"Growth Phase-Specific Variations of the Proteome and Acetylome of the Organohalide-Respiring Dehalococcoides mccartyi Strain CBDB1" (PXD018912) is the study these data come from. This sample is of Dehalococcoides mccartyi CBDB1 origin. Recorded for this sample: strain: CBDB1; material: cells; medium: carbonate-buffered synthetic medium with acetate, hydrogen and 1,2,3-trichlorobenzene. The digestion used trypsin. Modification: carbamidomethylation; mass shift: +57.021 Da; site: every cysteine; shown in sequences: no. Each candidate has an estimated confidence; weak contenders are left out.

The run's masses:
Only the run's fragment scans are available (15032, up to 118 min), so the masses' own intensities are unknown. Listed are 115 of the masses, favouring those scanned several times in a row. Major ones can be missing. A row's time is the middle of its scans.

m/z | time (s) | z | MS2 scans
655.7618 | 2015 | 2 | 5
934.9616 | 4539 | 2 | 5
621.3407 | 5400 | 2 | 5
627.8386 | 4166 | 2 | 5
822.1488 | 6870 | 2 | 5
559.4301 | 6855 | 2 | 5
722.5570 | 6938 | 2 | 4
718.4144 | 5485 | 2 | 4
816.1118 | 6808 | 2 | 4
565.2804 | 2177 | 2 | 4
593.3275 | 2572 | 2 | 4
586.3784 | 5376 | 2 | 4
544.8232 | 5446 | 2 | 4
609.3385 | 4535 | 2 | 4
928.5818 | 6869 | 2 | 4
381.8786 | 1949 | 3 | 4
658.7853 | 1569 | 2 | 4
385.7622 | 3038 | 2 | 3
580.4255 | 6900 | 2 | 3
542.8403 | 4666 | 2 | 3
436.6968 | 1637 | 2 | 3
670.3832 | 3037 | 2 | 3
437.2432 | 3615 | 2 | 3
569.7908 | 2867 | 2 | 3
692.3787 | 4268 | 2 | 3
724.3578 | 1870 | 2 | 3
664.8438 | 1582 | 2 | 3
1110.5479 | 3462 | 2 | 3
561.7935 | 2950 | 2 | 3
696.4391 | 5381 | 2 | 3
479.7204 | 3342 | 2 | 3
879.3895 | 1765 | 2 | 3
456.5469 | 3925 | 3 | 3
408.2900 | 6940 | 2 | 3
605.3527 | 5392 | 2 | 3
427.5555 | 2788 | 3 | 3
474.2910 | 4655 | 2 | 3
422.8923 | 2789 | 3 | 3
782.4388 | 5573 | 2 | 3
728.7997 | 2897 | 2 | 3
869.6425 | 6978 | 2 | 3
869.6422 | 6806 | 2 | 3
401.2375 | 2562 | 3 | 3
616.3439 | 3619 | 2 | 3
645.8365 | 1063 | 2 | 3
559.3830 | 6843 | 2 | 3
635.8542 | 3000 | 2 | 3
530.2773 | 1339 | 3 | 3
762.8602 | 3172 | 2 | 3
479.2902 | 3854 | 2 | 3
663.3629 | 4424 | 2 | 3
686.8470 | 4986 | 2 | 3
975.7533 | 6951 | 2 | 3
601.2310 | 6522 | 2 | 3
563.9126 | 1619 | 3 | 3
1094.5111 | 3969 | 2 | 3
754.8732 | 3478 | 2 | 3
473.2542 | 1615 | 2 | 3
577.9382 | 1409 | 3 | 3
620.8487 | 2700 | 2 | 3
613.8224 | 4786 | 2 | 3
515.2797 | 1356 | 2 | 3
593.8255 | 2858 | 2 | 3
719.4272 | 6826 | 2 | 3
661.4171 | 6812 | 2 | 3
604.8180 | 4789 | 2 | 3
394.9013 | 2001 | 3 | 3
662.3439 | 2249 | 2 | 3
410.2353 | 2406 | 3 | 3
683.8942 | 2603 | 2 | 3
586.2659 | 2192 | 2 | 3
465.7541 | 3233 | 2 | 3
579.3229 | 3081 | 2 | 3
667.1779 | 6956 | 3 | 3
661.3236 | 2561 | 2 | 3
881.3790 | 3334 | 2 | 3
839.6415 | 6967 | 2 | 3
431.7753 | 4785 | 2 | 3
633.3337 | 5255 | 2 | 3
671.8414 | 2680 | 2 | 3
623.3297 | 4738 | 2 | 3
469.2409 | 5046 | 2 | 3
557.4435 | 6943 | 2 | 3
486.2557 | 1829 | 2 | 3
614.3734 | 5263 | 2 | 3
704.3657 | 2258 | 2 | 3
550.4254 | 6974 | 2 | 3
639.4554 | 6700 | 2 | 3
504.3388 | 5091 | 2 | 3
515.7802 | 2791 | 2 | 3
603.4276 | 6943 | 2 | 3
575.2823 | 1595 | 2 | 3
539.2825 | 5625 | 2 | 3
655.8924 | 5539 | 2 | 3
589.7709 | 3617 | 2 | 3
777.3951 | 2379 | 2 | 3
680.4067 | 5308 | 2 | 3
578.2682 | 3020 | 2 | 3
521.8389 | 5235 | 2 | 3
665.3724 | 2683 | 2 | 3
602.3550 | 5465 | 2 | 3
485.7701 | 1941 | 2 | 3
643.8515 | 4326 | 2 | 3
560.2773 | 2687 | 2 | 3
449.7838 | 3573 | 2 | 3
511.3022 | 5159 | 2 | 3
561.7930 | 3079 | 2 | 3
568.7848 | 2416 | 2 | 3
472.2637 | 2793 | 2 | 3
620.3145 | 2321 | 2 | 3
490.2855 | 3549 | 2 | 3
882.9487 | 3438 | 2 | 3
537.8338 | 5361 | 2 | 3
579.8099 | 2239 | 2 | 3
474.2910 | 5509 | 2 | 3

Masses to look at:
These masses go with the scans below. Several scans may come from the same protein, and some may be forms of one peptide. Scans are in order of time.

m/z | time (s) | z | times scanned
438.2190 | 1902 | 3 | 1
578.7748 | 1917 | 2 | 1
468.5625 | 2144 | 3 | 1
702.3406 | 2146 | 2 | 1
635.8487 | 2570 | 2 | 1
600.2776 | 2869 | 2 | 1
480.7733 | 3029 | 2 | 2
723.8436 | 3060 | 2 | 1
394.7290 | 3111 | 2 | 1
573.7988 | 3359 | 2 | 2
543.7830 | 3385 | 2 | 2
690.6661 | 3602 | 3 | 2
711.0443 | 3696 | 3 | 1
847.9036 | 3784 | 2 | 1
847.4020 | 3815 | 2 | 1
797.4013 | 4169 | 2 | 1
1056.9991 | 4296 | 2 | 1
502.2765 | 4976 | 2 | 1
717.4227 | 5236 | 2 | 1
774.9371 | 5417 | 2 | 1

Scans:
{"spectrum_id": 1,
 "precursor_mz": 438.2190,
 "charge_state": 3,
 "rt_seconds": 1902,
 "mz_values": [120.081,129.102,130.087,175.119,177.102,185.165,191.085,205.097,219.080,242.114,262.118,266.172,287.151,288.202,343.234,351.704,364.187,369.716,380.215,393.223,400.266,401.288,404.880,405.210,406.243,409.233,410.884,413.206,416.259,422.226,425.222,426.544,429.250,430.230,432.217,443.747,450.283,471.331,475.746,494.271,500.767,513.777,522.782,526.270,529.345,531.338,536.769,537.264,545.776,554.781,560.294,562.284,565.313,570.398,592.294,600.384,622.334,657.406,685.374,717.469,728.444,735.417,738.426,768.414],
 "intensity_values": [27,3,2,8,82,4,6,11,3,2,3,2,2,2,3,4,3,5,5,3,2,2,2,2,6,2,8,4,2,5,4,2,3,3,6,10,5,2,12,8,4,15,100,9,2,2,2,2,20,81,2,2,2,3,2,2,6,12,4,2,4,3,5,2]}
Explained peaks: 522.782 = y10-CH4SO++, 177.102 = a2, 554.781 = y10++, 120.081 = F immonium, 545.776 = y10-H2O++, 475.746 = y8++, 205.097 = b2, 443.747 = y8-CH4SO++, 526.270 = y9++, 175.119 = y1, 494.271 = y9-CH4SO++, 432.217 = parent-H2O+++, 425.222 = y7++, 685.374 = y6-NH3, 351.704 = y6++, 262.118 = b3, 393.223 = y7-CH4SO++, 266.172 = y4++, 531.338 = y4
Likeliest peptide: GFGTTM[Oxidation]GNSLRR
Match confidence: 99%
Protein: DNA-directed RNA polymerase subunit alpha (rpoA, Q3ZZP6)
Looks chimeric with: M[Oxidation]AGAQILR, charge 2, m/z 438.24; its peaks: 219.080 = b2, 288.202 = y2, 401.288 = y3, 529.345 = y4, 600.384 = y5, 657.406 = y6, 728.444 = y7

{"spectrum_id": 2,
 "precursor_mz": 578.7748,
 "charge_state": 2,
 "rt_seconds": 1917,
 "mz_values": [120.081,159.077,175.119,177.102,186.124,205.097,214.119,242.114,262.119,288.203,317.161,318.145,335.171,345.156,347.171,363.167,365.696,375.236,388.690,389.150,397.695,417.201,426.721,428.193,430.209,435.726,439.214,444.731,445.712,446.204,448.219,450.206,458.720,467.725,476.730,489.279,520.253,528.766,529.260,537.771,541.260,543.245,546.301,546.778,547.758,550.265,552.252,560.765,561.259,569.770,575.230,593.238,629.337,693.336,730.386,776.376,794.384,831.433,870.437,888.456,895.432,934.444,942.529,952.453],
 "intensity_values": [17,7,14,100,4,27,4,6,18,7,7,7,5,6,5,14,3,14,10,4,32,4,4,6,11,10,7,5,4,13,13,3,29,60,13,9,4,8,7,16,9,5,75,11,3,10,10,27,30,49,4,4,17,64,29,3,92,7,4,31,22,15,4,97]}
Against scan 1, the neutral mass is about 156.10 Da lighter. The peaks in common include scan 1's b2, b3 and y1. Shifted by that mass, divided by the ion's charge: that scan's y4 to 375.236 (y3 here), y7++ to 347.171 (y6++ here), y8++ to 397.695 (y7++ here), y9++ to 448.219 (y8++ here), y10++ to 476.730 (y9++ here).
Explained peaks: 177.102 = a2, 952.453 = y9, 794.384 = y7, 546.301 = y5, 693.336 = y6, 467.725 = y9-H2O++, 569.770 = parent-H2O++, 397.695 = y7++, 888.456 = y9-CH4SO, 730.386 = y7-CH4SO, 205.097 = b2, 895.432 = y8, 262.119 = b3, 120.081 = F immonium, 629.337 = y6-CH4SO, 934.444 = y9-H2O, 175.119 = y1, 363.167 = b4, 375.236 = y3, 448.219 = y8++, 476.730 = y9++, 446.204 = b5-H2O, 546.778 = parent-CH4SO++, 388.690 = y7-H2O++, 550.265 = y10++, 489.279 = y4, 541.260 = y10-H2O++, 159.077 = internal GT, 288.203 = y2, 831.433 = y8-CH4SO, 439.214 = y8-H2O++, 345.156 = b4-H2O, 347.171 = y6++, 444.731 = y9-CH4SO++, 335.171 = a4, 593.238 = b6-H2O, 776.376 = y7-H2O, 365.696 = y7-CH4SO++
Likeliest peptide: GFGTTM[Oxidation]GNSLR
Match confidence: 99%
Protein: DNA-directed RNA polymerase subunit alpha (rpoA, Q3ZZP6)

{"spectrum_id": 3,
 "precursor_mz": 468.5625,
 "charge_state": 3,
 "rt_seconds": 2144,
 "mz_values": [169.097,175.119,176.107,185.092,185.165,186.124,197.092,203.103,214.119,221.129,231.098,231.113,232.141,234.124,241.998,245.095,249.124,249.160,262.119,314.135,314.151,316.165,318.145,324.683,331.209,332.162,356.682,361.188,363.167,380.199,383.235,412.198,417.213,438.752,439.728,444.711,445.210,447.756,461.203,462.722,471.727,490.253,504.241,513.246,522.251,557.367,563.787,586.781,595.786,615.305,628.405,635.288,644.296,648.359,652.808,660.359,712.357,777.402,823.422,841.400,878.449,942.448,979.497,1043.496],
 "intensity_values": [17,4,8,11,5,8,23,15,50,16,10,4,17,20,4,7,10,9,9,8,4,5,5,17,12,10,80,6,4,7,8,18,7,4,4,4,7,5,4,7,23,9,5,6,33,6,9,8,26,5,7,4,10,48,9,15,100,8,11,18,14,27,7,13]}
Explained peaks: 712.357 = y6, 356.682 = y6++, 214.119 = b2, 648.359 = y6-CH4SO, 522.251 = y9++, 942.448 = y8, 595.786 = y10++, 197.092 = b2-NH3, 471.727 = y8++, 234.124 = internal NF-CO, 412.198 = y7-H2O++, 841.400 = y7, 324.683 = y6-CH4SO++, 232.141 = y2, 221.129 = internal FT-CO, 203.103 = internal TT, 878.449 = y8-CH4SO, 1043.496 = y9, 331.209 = y3, 185.092 = internal TT-H2O, 249.124 = internal FT, 231.098 = internal TE, 644.296 = y11-NH3++, 262.119 = internal NF, 652.808 = y11++, 563.787 = y10-CH4SO++, 490.253 = y9-CH4SO++, 186.124 = a2, 777.402 = y7-CH4SO, 586.781 = b10++, 445.210 = b4-NH3, 979.497 = y9-CH4SO, 462.722 = y8-H2O++, 245.095 = internal PM[Oxidation], 513.246 = y9-H2O++, 361.188 = b3, 615.305 = y5, 439.728 = y8-CH4SO++, 231.113 = internal FT-H2O, 175.119 = y1, 363.167 = internal NFT
Likeliest peptide: VNFTTEPM[Oxidation]HVGR
Match confidence: 99%
Protein: DNA-directed RNA polymerase subunit alpha (rpoA, Q3ZZP6)

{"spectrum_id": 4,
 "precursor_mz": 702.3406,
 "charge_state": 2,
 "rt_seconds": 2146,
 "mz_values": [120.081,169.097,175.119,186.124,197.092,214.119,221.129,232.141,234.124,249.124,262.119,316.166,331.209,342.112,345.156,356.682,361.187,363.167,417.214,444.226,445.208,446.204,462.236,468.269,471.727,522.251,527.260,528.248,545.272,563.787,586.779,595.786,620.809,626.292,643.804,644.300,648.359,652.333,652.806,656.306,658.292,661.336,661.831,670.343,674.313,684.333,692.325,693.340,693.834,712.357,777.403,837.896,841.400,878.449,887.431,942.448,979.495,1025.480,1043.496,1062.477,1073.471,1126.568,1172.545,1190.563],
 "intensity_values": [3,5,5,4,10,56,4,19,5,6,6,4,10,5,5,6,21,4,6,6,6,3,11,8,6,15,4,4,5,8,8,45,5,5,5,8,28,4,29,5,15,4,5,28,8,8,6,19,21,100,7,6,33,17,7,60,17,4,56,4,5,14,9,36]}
Same neutral mass as scan 3, at another charge and at about the same time. The peaks in common include that scan's y6++, y7, y8, y8++, y9, y9++, y10++ and y11++.
Explained peaks: 712.357 = y6, 942.448 = y8, 214.119 = b2, 1043.496 = y9, 595.786 = y10++, 1190.563 = y10, 841.400 = y7, 652.806 = y11++, 648.359 = y6-CH4SO, 670.343 = parent-CH4SO++, 361.187 = b3, 693.834 = parent-NH3++, 693.340 = parent-H2O++, 232.141 = y2, 878.449 = y8-CH4SO, 979.495 = y9-CH4SO, 522.251 = y9++, 1126.568 = y10-CH4SO, 462.236 = b4, 197.092 = b2-NH3, 331.209 = y3, 1172.545 = b10, 674.313 = b6-H2O, 468.269 = y4, 644.300 = y11-NH3++, 563.787 = y10-CH4SO++, 586.779 = b10++, 777.403 = y7-CH4SO, 262.119 = internal NF, 444.226 = b4-H2O, 692.325 = b6, 445.208 = b4-NH3, 249.124 = internal FT, 471.727 = y8++, 356.682 = y6++, 620.809 = y11-CH4SO++, 545.272 = b5-H2O, 643.804 = y11-H2O++, 175.119 = y1, 234.124 = internal NF-CO, 1073.471 = b9, 345.156 = internal NFT-H2O, 363.167 = internal NFT, 186.124 = a2, 221.129 = internal FT-CO, 1025.480 = y9-H2O, 120.081 = F immonium
Likeliest peptide: VNFTTEPM[Oxidation]HVGR
Match confidence: 99%
Protein: DNA-directed RNA polymerase subunit alpha (rpoA, Q3ZZP6)

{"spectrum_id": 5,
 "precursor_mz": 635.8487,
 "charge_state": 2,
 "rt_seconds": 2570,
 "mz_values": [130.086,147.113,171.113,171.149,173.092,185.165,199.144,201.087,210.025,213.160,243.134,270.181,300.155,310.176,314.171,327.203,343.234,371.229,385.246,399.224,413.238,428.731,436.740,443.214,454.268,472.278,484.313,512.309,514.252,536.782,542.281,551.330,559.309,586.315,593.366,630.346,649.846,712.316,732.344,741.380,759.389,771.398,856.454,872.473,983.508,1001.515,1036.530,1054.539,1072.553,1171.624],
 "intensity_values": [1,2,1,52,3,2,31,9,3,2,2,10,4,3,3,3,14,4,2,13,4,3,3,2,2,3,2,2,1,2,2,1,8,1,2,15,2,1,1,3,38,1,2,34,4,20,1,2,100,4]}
Explained peaks: 1072.553 = y10, 171.149 = a2, 759.389 = y7, 872.473 = y8, 199.144 = b2, 1001.515 = y9, 630.346 = y6, 343.234 = y3, 399.224 = b4, 270.181 = b3, 201.087 = internal AE, 559.309 = y5, 300.155 = internal VAE, 1171.624 = y11, 371.229 = a4, 413.238 = internal VAEI, 983.508 = y9-H2O, 741.380 = y7-H2O, 436.740 = y8++, 314.171 = internal AEI, 173.092 = internal AE-CO, 472.278 = y4, 147.113 = y1, 243.134 = internal EI, 512.309 = b5, 1054.539 = y10-H2O, 542.281 = y5-NH3, 484.313 = a5, 443.214 = internal AEIE, 454.268 = y4-H2O, 536.782 = y10++, 171.113 = internal VA, 586.315 = y11++, 130.086 = y1-NH3
Likeliest peptide: VVAEIEASEPVK
Match confidence: 99%
Protein: DNA-directed RNA polymerase subunit alpha (rpoA, Q3ZZP6)

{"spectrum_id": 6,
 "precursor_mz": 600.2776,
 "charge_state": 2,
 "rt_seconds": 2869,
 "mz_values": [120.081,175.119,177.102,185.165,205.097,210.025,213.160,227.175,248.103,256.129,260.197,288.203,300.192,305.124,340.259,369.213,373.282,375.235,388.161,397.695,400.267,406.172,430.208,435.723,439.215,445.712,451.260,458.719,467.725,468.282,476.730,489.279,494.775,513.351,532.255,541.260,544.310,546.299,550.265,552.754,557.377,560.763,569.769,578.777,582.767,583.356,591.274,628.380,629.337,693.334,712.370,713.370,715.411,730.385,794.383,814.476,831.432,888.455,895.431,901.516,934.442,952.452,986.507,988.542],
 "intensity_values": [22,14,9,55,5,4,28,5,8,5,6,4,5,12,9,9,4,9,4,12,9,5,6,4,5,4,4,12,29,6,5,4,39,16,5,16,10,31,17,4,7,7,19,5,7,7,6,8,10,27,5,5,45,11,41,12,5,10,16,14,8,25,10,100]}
Relative to scan 2, this peptide measures about 43.01 Da heavier. Shared peaks include scan 2's y5, y6, y7, y7++, y8, y9, y9++ and y10++. Shifted by that mass: scan 2's b2 to 248.103, b3 to 305.124, b4 to 406.172.
Explained peaks: 794.383 = y7, 546.299 = y5, 467.725 = y9-H2O++, 693.334 = y6, 952.452 = y9, 120.081 = F immonium, 550.265 = y10++, 541.260 = y10-H2O++, 895.431 = y8, 175.119 = y1, 305.124 = b3, 397.695 = y7++, 730.385 = y7-CH4SO, 629.337 = y6-CH4SO, 888.455 = y9-CH4SO, 375.235 = y3, 248.103 = b2, 934.442 = y9-H2O, 591.274 = parent-H2O++, 476.730 = y9++, 831.432 = y8-CH4SO, 439.215 = y8-H2O++, 406.172 = b4, 388.161 = b4-H2O, 288.203 = y2, 489.279 = y4
Likeliest peptide: [Carbamyl]-GFGTTM[Oxidation]GNSLR
Match confidence: 85%
Next best: none of these - 15%
Protein: DNA-directed RNA polymerase subunit alpha (rpoA, Q3ZZP6)

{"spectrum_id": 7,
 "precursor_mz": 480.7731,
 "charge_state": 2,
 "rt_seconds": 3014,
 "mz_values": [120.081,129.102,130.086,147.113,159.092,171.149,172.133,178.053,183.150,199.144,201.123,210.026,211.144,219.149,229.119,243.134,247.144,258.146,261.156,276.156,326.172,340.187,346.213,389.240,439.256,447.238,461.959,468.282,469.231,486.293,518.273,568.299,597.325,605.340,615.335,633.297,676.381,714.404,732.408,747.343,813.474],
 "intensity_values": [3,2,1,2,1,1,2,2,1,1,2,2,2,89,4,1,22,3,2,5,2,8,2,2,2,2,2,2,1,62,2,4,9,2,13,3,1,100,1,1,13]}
Explained peaks: 714.404 = y6, 219.149 = a2, 486.293 = y4, 247.144 = b2, 615.335 = y5, 813.474 = y7, 597.325 = y5-H2O, 340.187 = internal EPL, 276.156 = y2, 229.119 = internal VE, 258.146 = y2-H2O, 120.081 = F immonium, 201.123 = internal VE-CO, 211.144 = internal PL, 147.113 = y1, 346.213 = b3, 468.282 = y4-H2O, 326.172 = internal VEP, 389.240 = y3, 129.102 = y1-H2O, 439.256 = internal VEPL, 183.150 = internal PL-CO, 199.144 = internal VV, 171.149 = internal VV-CO, 469.231 = internal EPLE, 243.134 = internal LE, 130.086 = y1-NH3
Likeliest peptide: FVVEPLEK
Match confidence: 99%
Protein: DNA-directed RNA polymerase subunit alpha (rpoA, Q3ZZP6)

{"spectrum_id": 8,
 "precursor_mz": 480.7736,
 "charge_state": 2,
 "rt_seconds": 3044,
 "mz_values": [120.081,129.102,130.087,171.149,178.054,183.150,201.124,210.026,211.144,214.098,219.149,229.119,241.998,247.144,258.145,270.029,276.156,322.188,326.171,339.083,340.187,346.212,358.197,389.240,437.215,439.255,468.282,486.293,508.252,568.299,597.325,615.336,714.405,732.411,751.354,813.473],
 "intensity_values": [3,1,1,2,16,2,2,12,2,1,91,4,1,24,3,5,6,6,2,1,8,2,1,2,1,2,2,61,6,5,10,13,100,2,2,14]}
The same precursor as scan 7. Recurring here: scan 7's b2, b3, y2, y3, y4, y5, y6 and y7.
Explained peaks: 714.405 = y6, 219.149 = a2, 486.293 = y4, 247.144 = b2, 813.473 = y7, 615.336 = y5, 597.325 = y5-H2O, 340.187 = internal EPL, 276.156 = y2, 229.119 = internal VE, 258.145 = y2-H2O, 120.081 = F immonium, 201.124 = internal VE-CO, 211.144 = internal PL, 468.282 = y4-H2O, 439.255 = internal VEPL, 326.171 = internal VEP, 389.240 = y3, 183.150 = internal PL-CO, 346.212 = b3, 130.087 = y1-NH3, 129.102 = y1-H2O
Likeliest peptide: FVVEPLEK
Match confidence: 99%
Protein: DNA-directed RNA polymerase subunit alpha (rpoA, Q3ZZP6)

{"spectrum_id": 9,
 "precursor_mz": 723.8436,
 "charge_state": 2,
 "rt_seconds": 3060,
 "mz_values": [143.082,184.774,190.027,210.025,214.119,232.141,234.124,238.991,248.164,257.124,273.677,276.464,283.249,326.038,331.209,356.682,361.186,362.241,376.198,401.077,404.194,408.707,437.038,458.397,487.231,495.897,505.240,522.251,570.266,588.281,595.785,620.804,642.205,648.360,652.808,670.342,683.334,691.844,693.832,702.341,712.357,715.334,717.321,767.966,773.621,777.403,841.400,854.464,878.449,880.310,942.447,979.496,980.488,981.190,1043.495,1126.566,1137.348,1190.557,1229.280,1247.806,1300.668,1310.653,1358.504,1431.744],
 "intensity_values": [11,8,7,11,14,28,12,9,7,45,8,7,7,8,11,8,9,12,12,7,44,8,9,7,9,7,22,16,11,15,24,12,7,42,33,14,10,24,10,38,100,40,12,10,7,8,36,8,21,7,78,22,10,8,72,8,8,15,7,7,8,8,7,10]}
Against scan 4, this peptide measures about 43.01 Da heavier. Shared peaks include scan 4's y6++, y7, y8, y9, y9++, y10, y10++ and y11++. Shifted by that mass: scan 4's b2 to 257.124, b3 to 404.194, b4 to 505.240.
Explained peaks: 712.357 = y6, 942.447 = y8, 1043.495 = y9, 257.124 = b2, 404.194 = b3, 648.360 = y6-CH4SO, 715.334 = parent-NH3++, 841.400 = y7, 652.808 = y11++, 232.141 = y2, 595.785 = y10++, 691.844 = parent-CH4SO++, 505.240 = b4, 979.496 = y9-CH4SO, 878.449 = y8-CH4SO, 522.251 = y9++, 1190.557 = y10, 588.281 = b5-H2O, 620.804 = y11-CH4SO++, 717.321 = b6-H2O, 376.198 = a3, 331.209 = y3, 143.082 = b1, 487.231 = b4-H2O, 777.403 = y7-CH4SO, 1126.566 = y10-CH4SO, 356.682 = y6++
Likeliest peptide: [Carbamyl]-VNFTTEPM[Oxidation]HVGR
Match confidence: 90%
Protein: DNA-directed RNA polymerase subunit alpha (rpoA, Q3ZZP6)

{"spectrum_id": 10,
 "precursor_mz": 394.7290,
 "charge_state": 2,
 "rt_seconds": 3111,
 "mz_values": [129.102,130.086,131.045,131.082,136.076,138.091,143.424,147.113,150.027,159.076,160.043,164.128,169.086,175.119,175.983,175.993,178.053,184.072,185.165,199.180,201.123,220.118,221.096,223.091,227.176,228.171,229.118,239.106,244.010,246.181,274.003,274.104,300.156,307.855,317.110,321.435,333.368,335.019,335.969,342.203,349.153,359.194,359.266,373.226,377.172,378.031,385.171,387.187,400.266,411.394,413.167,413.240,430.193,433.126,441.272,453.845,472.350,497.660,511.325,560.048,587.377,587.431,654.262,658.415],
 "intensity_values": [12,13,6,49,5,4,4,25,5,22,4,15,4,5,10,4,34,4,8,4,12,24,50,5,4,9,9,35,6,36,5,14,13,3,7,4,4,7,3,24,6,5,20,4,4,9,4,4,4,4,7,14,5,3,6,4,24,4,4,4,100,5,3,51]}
Explained peaks: 587.377 = y5, 658.415 = y6, 246.181 = y2, 147.113 = y1, 472.350 = y4, 342.203 = internal DIL, 359.266 = y3, 413.240 = internal ADIL, 300.156 = internal ADI, 130.086 = y1-NH3, 129.102 = y1-H2O, 228.171 = y2-H2O, 317.110 = b3, 441.272 = internal DILV, 131.045 = b1, 430.193 = b4, 184.072 = b2-H2O
Likeliest peptide: [Carbamyl]-SADILVK
Match confidence: 85%
Next best: none of these - 15%
Protein: DNA-directed RNA polymerase subunit alpha (rpoA, Q3ZZP6)

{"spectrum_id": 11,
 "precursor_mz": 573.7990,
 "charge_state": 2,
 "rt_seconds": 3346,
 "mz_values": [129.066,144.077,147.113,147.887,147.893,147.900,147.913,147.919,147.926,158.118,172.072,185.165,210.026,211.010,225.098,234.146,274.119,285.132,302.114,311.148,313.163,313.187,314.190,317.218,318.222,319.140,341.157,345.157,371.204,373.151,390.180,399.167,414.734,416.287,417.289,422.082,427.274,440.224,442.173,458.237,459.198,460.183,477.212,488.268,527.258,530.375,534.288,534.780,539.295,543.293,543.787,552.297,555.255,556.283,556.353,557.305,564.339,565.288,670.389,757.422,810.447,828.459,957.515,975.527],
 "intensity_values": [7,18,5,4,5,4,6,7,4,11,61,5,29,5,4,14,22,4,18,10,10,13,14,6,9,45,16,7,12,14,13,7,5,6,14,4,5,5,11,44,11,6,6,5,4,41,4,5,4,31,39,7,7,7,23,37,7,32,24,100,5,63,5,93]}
Explained peaks: 757.422 = y7, 975.527 = y9, 828.459 = y8, 172.072 = b1, 319.140 = b2, 458.237 = y4, 557.305 = y5, 565.288 = parent-NH3++, 670.389 = y6, 302.114 = b2-NH3, 144.077 = a1, 373.151 = b3-NH3, 234.146 = y2, 390.180 = b3, 371.204 = y3, 459.198 = b4-H2O, 460.183 = b4-NH3, 477.212 = b4, 440.224 = y4-H2O, 414.734 = y8++, 488.268 = y9++, 810.447 = y8-H2O, 957.515 = y9-H2O, 147.113 = y1, 225.098 = internal SH, 539.295 = y5-H2O
Likeliest peptide: [Carbamyl]-QFASLVSHSK
Match confidence: 90%
Protein: DNA-directed RNA polymerase subunit alpha (rpoA, Q3ZZP6)

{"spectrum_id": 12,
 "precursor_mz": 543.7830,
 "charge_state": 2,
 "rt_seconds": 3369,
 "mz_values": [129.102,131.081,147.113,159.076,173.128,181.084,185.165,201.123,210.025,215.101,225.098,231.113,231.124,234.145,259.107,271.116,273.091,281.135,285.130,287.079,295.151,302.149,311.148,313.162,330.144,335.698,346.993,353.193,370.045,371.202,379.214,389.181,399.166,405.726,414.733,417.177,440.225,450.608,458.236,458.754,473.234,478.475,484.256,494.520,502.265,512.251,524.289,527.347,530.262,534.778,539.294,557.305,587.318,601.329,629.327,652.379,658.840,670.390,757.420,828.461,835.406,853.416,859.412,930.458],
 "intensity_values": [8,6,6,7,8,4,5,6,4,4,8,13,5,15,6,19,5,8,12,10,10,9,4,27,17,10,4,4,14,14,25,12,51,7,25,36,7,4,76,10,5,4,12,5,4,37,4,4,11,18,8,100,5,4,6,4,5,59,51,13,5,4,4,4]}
Against scan 11, the neutral mass is about 60.03 Da lighter. Recurring here: scan 11's y2, y3, y4, y5, y6, y7, y8 and y8++. Shifted by that mass: scan 11's b2 to 259.107, b3 to 330.144, b4 to 417.177.
Explained peaks: 557.305 = y5, 458.236 = y4, 670.390 = y6, 399.166 = b4-H2O, 757.420 = y7, 512.251 = b5-H2O, 417.177 = b4, 414.733 = y8++, 379.214 = y7++, 534.778 = parent-H2O++, 330.144 = b3, 234.145 = y2, 371.202 = y3, 231.113 = a2, 828.461 = y8, 389.181 = a4, 530.262 = b5, 335.698 = y6++, 302.149 = a3, 173.128 = internal SL-CO, 225.098 = internal SH, 539.294 = y5-H2O, 129.102 = y1-H2O, 440.225 = y4-H2O, 405.726 = y8-H2O++, 159.076 = internal AS, 259.107 = b2, 131.081 = internal AS-CO, 201.123 = internal SL, 629.327 = b6, 147.113 = y1, 835.406 = b8-H2O, 502.265 = a5, 853.416 = b8, 353.193 = y3-H2O, 652.379 = y6-H2O
Likeliest peptide: [Gln->pyro-Glu]-QFASLVSHSK
Match confidence: 99%
Protein: DNA-directed RNA polymerase subunit alpha (rpoA, Q3ZZP6)

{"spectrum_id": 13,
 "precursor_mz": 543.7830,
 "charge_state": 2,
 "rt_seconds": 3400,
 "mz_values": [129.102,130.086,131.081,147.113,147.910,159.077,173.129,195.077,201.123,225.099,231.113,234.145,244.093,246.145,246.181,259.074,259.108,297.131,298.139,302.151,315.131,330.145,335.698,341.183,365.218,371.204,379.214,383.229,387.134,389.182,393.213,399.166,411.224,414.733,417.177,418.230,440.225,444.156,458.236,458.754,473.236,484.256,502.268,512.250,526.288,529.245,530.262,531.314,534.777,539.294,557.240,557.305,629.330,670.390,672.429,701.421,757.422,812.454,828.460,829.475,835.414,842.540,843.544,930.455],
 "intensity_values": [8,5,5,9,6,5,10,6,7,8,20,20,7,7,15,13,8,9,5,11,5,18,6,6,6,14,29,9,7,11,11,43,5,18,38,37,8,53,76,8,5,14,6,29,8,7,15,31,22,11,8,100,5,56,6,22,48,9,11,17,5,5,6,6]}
Same precursor as scan 12. Recurring here: scan 12's y4, y5, y6, y6++, y7, y7++, y8 and y8++.
Explained peaks: 557.305 = y5, 458.236 = y4, 670.390 = y6, 757.422 = y7, 399.166 = b4-H2O, 417.177 = b4, 512.250 = b5-H2O, 379.214 = y7++, 534.777 = parent-H2O++, 234.145 = y2, 231.113 = a2, 414.733 = y8++, 330.145 = b3, 530.262 = b5, 371.204 = y3, 828.460 = y8, 539.294 = y5-H2O, 302.151 = a3, 389.182 = a4, 173.129 = internal SL-CO, 147.113 = y1, 440.225 = y4-H2O, 259.108 = b2, 129.102 = y1-H2O, 225.099 = internal SH, 201.123 = internal SL, 335.698 = y6++, 502.268 = a5, 629.330 = b6, 130.086 = y1-NH3, 835.414 = b8-H2O, 131.081 = internal AS-CO, 159.077 = internal AS
Likeliest peptide: [Gln->pyro-Glu]-QFASLVSHSK
Match confidence: 99%
Protein: DNA-directed RNA polymerase subunit alpha (rpoA, Q3ZZP6)

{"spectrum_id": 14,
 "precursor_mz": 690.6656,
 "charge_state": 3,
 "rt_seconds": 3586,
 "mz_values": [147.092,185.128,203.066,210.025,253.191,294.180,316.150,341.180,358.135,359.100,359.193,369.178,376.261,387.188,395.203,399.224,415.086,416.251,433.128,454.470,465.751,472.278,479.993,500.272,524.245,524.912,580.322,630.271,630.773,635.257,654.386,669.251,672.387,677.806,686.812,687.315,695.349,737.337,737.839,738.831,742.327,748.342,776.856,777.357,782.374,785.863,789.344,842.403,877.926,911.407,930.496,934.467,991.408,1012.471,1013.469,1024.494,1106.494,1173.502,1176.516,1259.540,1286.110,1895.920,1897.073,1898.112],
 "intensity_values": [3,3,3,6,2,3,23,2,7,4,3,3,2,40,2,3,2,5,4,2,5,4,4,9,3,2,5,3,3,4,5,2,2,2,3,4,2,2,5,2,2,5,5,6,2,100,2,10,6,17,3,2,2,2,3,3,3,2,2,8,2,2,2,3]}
Explained peaks: 785.863 = y14++, 387.188 = b4, 316.150 = b3, 842.403 = y15++, 500.272 = b5, 1259.540 = y11, 777.357 = y14-NH3++, 877.926 = y16++, 580.322 = y5, 776.856 = y14-H2O++, 687.315 = y12++ isotope, 472.278 = a5, 369.178 = b4-H2O, 359.193 = a4, 630.773 = y11++ isotope, 185.128 = internal LA, 630.271 = y11++, 686.812 = y12++, 399.224 = internal PTIS, 203.066 = b2, 934.467 = y17++, 737.337 = y13++, 695.349 = y6, 782.374 = y7, 395.203 = y3, 1012.471 = y9, 677.806 = y12-H2O++
Likeliest peptide: SDLAIPTISCTESDGKYGR
Match confidence: 99%
Protein: DNA-directed RNA polymerase subunit alpha (rpoA, Q3ZZP6)

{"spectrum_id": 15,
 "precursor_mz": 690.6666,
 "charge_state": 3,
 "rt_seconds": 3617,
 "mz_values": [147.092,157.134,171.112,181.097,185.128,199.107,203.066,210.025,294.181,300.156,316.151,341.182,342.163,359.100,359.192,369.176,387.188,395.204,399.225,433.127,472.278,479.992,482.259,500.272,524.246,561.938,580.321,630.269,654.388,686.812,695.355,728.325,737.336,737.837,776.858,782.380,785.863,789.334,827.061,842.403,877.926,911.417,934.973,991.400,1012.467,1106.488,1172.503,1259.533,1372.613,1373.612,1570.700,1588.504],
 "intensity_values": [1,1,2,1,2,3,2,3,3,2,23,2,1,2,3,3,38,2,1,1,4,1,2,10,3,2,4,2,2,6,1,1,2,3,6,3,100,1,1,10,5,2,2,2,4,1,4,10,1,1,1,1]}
The same precursor as scan 14. Shared peaks include scan 14's y9, y11, y11++, y12++, y13++, y14++, y15++ and y16++.
Explained peaks: 785.863 = y14++, 387.188 = b4, 316.151 = b3, 500.272 = b5, 842.403 = y15++, 1259.533 = y11, 686.812 = y12++, 776.858 = y14-H2O++, 877.926 = y16++, 472.278 = a5, 1172.503 = y10, 1012.467 = y9, 580.321 = y5, 359.192 = a4, 369.176 = b4-H2O, 737.837 = y13++ isotope, 199.107 = internal PT, 782.380 = y7, 395.204 = y3, 482.259 = b5-H2O, 737.336 = y13++, 630.269 = y11++, 185.128 = internal LA, 911.417 = y8, 171.112 = internal PT-CO, 300.156 = internal DLA, 203.066 = b2, 1373.612 = y12 isotope, 695.355 = y6, 181.097 = internal PT-H2O, 399.225 = internal PTIS, 157.134 = internal LA-CO, 728.325 = y13-H2O++, 1372.613 = y12
Likeliest peptide: SDLAIPTISCTESDGKYGR
Match confidence: 99%
Protein: DNA-directed RNA polymerase subunit alpha (rpoA, Q3ZZP6)

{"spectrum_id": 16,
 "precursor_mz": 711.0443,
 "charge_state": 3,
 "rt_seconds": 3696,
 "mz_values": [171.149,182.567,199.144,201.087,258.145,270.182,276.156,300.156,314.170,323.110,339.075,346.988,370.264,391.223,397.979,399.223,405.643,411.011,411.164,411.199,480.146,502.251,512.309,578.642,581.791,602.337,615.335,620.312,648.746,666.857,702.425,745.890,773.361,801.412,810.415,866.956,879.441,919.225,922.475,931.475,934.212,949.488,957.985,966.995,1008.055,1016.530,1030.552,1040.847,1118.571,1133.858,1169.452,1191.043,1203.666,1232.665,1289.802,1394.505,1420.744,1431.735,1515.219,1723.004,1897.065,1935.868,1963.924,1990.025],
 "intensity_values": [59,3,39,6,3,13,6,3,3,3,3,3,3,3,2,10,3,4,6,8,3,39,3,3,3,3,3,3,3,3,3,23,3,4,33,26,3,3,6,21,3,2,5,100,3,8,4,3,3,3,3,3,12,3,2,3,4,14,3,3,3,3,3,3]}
Compared with scan 5, this peptide measures about 860.43 Da heavier. Shared peaks include scan 5's b2, b3, b4 and b5. Moved by the same mass, divided by the ion's charge: scan 5's y3 to 1203.666 (y10 here), y8++ to 866.956 (y15++ here), y10++ to 966.995 (y17++ here), y11++ to 1016.530 (y18++ here).
Explained peaks: 966.995 = y17++, 171.149 = a2, 199.144 = b2, 502.251 = y4, 810.415 = y14++, 866.956 = y15++, 745.890 = y13++, 931.475 = y16++, 270.182 = b3, 1203.666 = y10, 399.223 = b4, 1016.530 = y18++, 276.156 = y2, 201.087 = internal AE, 922.475 = y16-H2O++, 957.985 = y17-H2O++, 801.412 = y14-H2O++, 879.441 = y7, 258.145 = y2-H2O, 512.309 = b5, 602.337 = y10++, 615.335 = y5, 300.156 = internal VAE, 666.857 = y11++, 314.170 = internal AEI
Likeliest peptide: VVAEIEASEPVKYTIPEEK
Match confidence: 99%
Protein: DNA-directed RNA polymerase subunit alpha (rpoA, Q3ZZP6)

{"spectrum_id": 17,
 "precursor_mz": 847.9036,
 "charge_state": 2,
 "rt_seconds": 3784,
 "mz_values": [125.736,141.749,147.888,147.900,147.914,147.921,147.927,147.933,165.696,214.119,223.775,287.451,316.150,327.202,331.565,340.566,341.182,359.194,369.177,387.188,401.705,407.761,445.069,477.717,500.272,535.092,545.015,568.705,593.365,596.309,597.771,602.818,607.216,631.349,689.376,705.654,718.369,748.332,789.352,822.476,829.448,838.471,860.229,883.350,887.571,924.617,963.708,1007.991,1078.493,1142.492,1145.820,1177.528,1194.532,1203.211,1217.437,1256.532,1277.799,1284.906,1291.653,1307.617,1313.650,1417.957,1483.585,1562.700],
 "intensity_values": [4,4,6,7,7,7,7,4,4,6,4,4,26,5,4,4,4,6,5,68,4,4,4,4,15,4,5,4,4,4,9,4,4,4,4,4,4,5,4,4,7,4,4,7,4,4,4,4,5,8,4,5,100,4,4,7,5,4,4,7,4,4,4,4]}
Explained peaks: 1194.532 = y11, 387.188 = b4, 316.150 = b3, 500.272 = b5, 597.771 = y11++, 1307.617 = y12, 883.350 = y8, 359.194 = a4, 369.177 = b4-H2O
Likeliest peptide: SDLAIPTISCTESDGK with an M+1 precursor
Match confidence: 70%
Next best: none of these - 30%
Protein: DNA-directed RNA polymerase subunit alpha (rpoA, Q3ZZP6), if the peptide is right

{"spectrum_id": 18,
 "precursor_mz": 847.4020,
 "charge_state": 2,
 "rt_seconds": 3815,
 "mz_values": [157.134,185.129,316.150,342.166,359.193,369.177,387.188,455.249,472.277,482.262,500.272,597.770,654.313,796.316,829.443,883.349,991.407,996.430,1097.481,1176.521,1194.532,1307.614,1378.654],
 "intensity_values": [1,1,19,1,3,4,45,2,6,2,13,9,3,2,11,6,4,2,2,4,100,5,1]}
Against scan 14, the neutral mass is about 376.19 Da lighter. Recurring here: scan 14's b3, b4 and b5. Moved by the same mass, divided by the ion's charge: scan 14's y11 to 883.349 (y8 here), y14++ to 597.770 (y11++ here), y15++ to 654.313 (y12++ here).
Explained peaks: 1194.532 = y11, 387.188 = b4, 316.150 = b3, 500.272 = b5, 597.770 = y11++, 472.277 = a5, 883.349 = y8, 1307.614 = y12, 1176.521 = y11-H2O, 369.177 = b4-H2O, 359.193 = a4, 654.313 = y12++, 482.262 = b5-H2O, 996.430 = y9, 1097.481 = y10, 796.316 = y7, 1378.654 = y13, 185.129 = internal LA, 157.134 = internal LA-CO
Likeliest peptide: SDLAIPTISCTESDGK
Match confidence: 90%
Protein: DNA-directed RNA polymerase subunit alpha (rpoA, Q3ZZP6)

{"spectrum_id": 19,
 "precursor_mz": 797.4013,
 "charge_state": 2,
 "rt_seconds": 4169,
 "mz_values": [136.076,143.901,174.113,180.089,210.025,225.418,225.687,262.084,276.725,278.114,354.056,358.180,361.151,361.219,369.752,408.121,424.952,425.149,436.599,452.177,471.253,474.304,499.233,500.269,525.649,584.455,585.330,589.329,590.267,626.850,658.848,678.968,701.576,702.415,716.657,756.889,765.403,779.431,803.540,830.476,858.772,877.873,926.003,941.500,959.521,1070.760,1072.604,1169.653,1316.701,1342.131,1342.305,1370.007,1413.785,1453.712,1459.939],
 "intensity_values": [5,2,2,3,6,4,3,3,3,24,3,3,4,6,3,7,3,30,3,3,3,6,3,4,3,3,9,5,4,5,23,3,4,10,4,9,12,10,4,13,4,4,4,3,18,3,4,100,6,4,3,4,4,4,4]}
Explained peaks: 1169.653 = y10, 425.149 = b3, 278.114 = b2, 658.848 = y11++, 959.521 = y8, 830.476 = y7, 765.403 = parent-CH4SO++, 702.415 = y6, 585.330 = y10++, 408.121 = b3-NH3, 474.304 = y4, 361.219 = y3, 626.850 = y11-CH4SO++, 136.076 = Y immonium, 589.329 = y5, 361.151 = b3-CH4SO, 1072.604 = y9, 941.500 = y8-H2O, 471.253 = y8-H2O++, 358.180 = internal M[Oxidation]PI, 262.084 = internal NM[Oxidation]
Likeliest peptide: YNM[Oxidation]PIEQLDLSVR
Match confidence: 99%
Protein: DNA-directed RNA polymerase subunit alpha (rpoA, Q3ZZP6)

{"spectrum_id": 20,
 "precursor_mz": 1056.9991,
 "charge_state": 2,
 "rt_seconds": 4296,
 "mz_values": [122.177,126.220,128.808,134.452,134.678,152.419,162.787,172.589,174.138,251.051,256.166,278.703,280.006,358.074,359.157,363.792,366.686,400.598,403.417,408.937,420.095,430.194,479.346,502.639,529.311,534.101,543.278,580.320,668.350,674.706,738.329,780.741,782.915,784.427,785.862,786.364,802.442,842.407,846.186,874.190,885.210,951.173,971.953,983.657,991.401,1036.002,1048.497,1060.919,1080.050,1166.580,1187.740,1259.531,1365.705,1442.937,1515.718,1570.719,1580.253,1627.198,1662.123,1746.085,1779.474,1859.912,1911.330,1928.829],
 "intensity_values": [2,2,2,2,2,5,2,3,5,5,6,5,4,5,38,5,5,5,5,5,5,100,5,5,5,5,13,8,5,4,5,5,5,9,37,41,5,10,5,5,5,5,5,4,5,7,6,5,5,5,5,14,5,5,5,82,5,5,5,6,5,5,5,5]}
Explained peaks: 430.194 = b4, 1570.719 = y14, 786.364 = y14++ isotope, 359.157 = b3, 785.862 = y14++, 1259.531 = y11, 543.278 = b5, 842.407 = y15++, 580.320 = y5
Likeliest peptide: [Carbamyl]-SDLAIPTISCTESDGKYGR
Match confidence: 40%
Next best: none of these - 60%
Protein: DNA-directed RNA polymerase subunit alpha (rpoA, Q3ZZP6), if the peptide is right

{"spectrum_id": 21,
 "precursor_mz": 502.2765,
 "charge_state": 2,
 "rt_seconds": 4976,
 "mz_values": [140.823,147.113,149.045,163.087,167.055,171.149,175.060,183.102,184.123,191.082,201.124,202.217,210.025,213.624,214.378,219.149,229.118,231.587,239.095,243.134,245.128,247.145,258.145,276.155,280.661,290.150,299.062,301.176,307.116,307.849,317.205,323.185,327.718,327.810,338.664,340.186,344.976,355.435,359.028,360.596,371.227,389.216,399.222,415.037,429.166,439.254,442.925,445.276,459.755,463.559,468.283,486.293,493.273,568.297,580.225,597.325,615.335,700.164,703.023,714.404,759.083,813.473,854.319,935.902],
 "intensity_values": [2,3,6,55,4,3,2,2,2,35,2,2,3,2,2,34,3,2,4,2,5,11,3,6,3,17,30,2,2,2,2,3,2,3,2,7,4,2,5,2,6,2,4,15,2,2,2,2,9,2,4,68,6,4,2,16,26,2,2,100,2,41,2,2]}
Against scan 8, the neutral mass is about 43.01 Da heavier. The peaks in common include that scan's y2, y4, y5, y6 and y7. Moved by the same mass: that scan's b2 to 290.150, b3 to 389.216.
Explained peaks: 714.404 = y6, 486.293 = y4, 163.087 = a1, 813.473 = y7, 191.082 = b1, 615.335 = y5, 290.150 = b2, 597.325 = y5-H2O, 340.186 = internal EPL, 276.155 = y2, 371.227 = y3-H2O, 493.273 = parent-H2O++, 468.283 = y4-H2O, 229.118 = internal VE, 258.145 = y2-H2O, 147.113 = y1, 439.254 = internal VEPL, 389.216 = b3, 201.124 = internal VE-CO, 243.134 = internal LE
Likeliest peptide: [Carbamyl]-FVVEPLEK
Match confidence: 90%
Protein: DNA-directed RNA polymerase subunit alpha (rpoA, Q3ZZP6)

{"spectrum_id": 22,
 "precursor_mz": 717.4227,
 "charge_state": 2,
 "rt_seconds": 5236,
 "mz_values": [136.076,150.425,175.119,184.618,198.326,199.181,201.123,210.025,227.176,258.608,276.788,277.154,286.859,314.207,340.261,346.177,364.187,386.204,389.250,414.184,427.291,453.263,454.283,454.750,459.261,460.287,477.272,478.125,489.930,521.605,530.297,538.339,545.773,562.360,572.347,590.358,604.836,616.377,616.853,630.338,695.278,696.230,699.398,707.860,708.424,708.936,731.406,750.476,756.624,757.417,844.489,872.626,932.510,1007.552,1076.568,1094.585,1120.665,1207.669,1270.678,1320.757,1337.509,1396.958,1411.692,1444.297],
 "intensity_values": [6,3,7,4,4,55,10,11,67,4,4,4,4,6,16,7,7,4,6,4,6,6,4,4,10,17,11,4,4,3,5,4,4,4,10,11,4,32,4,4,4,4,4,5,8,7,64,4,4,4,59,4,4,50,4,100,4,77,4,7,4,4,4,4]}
Explained peaks: 1094.585 = y10, 1207.669 = y11, 227.176 = b2, 731.406 = y7, 844.489 = y8, 199.181 = a2, 1007.552 = y9, 616.377 = y6, 460.287 = y4, 340.261 = b3, 590.358 = b5, 477.272 = internal LLSY, 201.123 = internal LS, 572.347 = b5-H2O, 346.177 = internal LSY-H2O, 175.119 = y1, 1320.757 = y12, 364.187 = internal LSY, 389.250 = y3, 427.291 = b4, 314.207 = internal LLS, 136.076 = Y immonium, 562.360 = a5, 277.154 = internal YL, 1076.568 = y10-H2O
Likeliest peptide: ILLSYLDGVAITR
Match confidence: 99%
Protein: DNA-directed RNA polymerase subunit alpha (rpoA, Q3ZZP6)

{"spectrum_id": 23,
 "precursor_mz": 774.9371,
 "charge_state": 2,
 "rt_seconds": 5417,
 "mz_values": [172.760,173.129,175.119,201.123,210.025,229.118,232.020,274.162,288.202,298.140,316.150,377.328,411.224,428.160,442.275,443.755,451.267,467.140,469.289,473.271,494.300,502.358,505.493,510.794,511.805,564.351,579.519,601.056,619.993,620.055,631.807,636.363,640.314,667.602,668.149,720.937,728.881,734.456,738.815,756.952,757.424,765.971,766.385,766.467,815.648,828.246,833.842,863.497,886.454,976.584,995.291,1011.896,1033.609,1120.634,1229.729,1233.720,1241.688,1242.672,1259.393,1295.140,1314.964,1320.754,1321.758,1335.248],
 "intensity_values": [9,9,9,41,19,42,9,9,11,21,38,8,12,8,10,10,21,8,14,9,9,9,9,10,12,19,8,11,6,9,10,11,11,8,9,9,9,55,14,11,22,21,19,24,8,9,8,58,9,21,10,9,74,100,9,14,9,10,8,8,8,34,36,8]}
Explained peaks: 1120.634 = y10, 1033.609 = y9, 863.497 = y7, 734.456 = y6, 229.118 = b2, 201.123 = a2, 316.150 = b3, 1321.758 = y12 isotope, 1320.754 = y12, 298.140 = b3-H2O, 976.584 = y8, 451.267 = y3, 564.351 = y4, 1233.720 = y11, 411.224 = b4-H2O, 288.202 = y2, 175.119 = y1
Likeliest peptide: VESLSGLEGILYLR
Match confidence: 99%
Protein: DNA-directed RNA polymerase subunit alpha (rpoA, Q3ZZP6)

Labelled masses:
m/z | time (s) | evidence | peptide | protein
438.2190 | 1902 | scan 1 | GFGTTM[Oxidation]GNSLRR | rpoA
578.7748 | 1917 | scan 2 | GFGTTM[Oxidation]GNSLR | rpoA
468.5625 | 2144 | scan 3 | VNFTTEPM[Oxidation]HVGR | rpoA
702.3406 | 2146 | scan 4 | VNFTTEPM[Oxidation]HVGR | rpoA
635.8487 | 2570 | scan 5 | VVAEIEASEPVK | rpoA
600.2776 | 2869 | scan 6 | [Carbamyl]-GFGTTM[Oxidation]GNSLR | rpoA
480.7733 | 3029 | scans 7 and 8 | FVVEPLEK | rpoA
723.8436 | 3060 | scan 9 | [Carbamyl]-VNFTTEPM[Oxidation]HVGR | rpoA
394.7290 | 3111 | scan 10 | [Carbamyl]-SADILVK | rpoA
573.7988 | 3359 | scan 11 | [Carbamyl]-QFASLVSHSK | rpoA
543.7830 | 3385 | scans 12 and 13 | [Gln->pyro-Glu]-QFASLVSHSK | rpoA
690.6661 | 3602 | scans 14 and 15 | SDLAIPTISCTESDGKYGR | rpoA
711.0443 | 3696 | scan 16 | VVAEIEASEPVKYTIPEEK | rpoA
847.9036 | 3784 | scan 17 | SDLAIPTISCTESDGK with an M+1 precursor (uncertain) | rpoA, if the peptide is right
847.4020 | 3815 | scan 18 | SDLAIPTISCTESDGK | rpoA
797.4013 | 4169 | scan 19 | YNM[Oxidation]PIEQLDLSVR | rpoA
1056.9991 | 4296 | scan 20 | [Carbamyl]-SDLAIPTISCTESDGKYGR (only a guess) | rpoA, if the peptide is right
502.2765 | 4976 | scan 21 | [Carbamyl]-FVVEPLEK | rpoA
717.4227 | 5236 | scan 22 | ILLSYLDGVAITR | rpoA
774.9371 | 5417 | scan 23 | VESLSGLEGILYLR | rpoA

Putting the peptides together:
- Scans 1, 2, 3, 4, 5, 6, 7, 8, 9, 10, 11, 12, 13, 14, 15, 16, 18, 19, 21, 22 and 23: 13 peptides of DNA-directed RNA polymerase subunit alpha (rpoA, Q3ZZP6). These scans cover residues 2-53, 85-98, 173-184 and 210-258 of its 330 residues. Scans 17 and 20 may belong here too.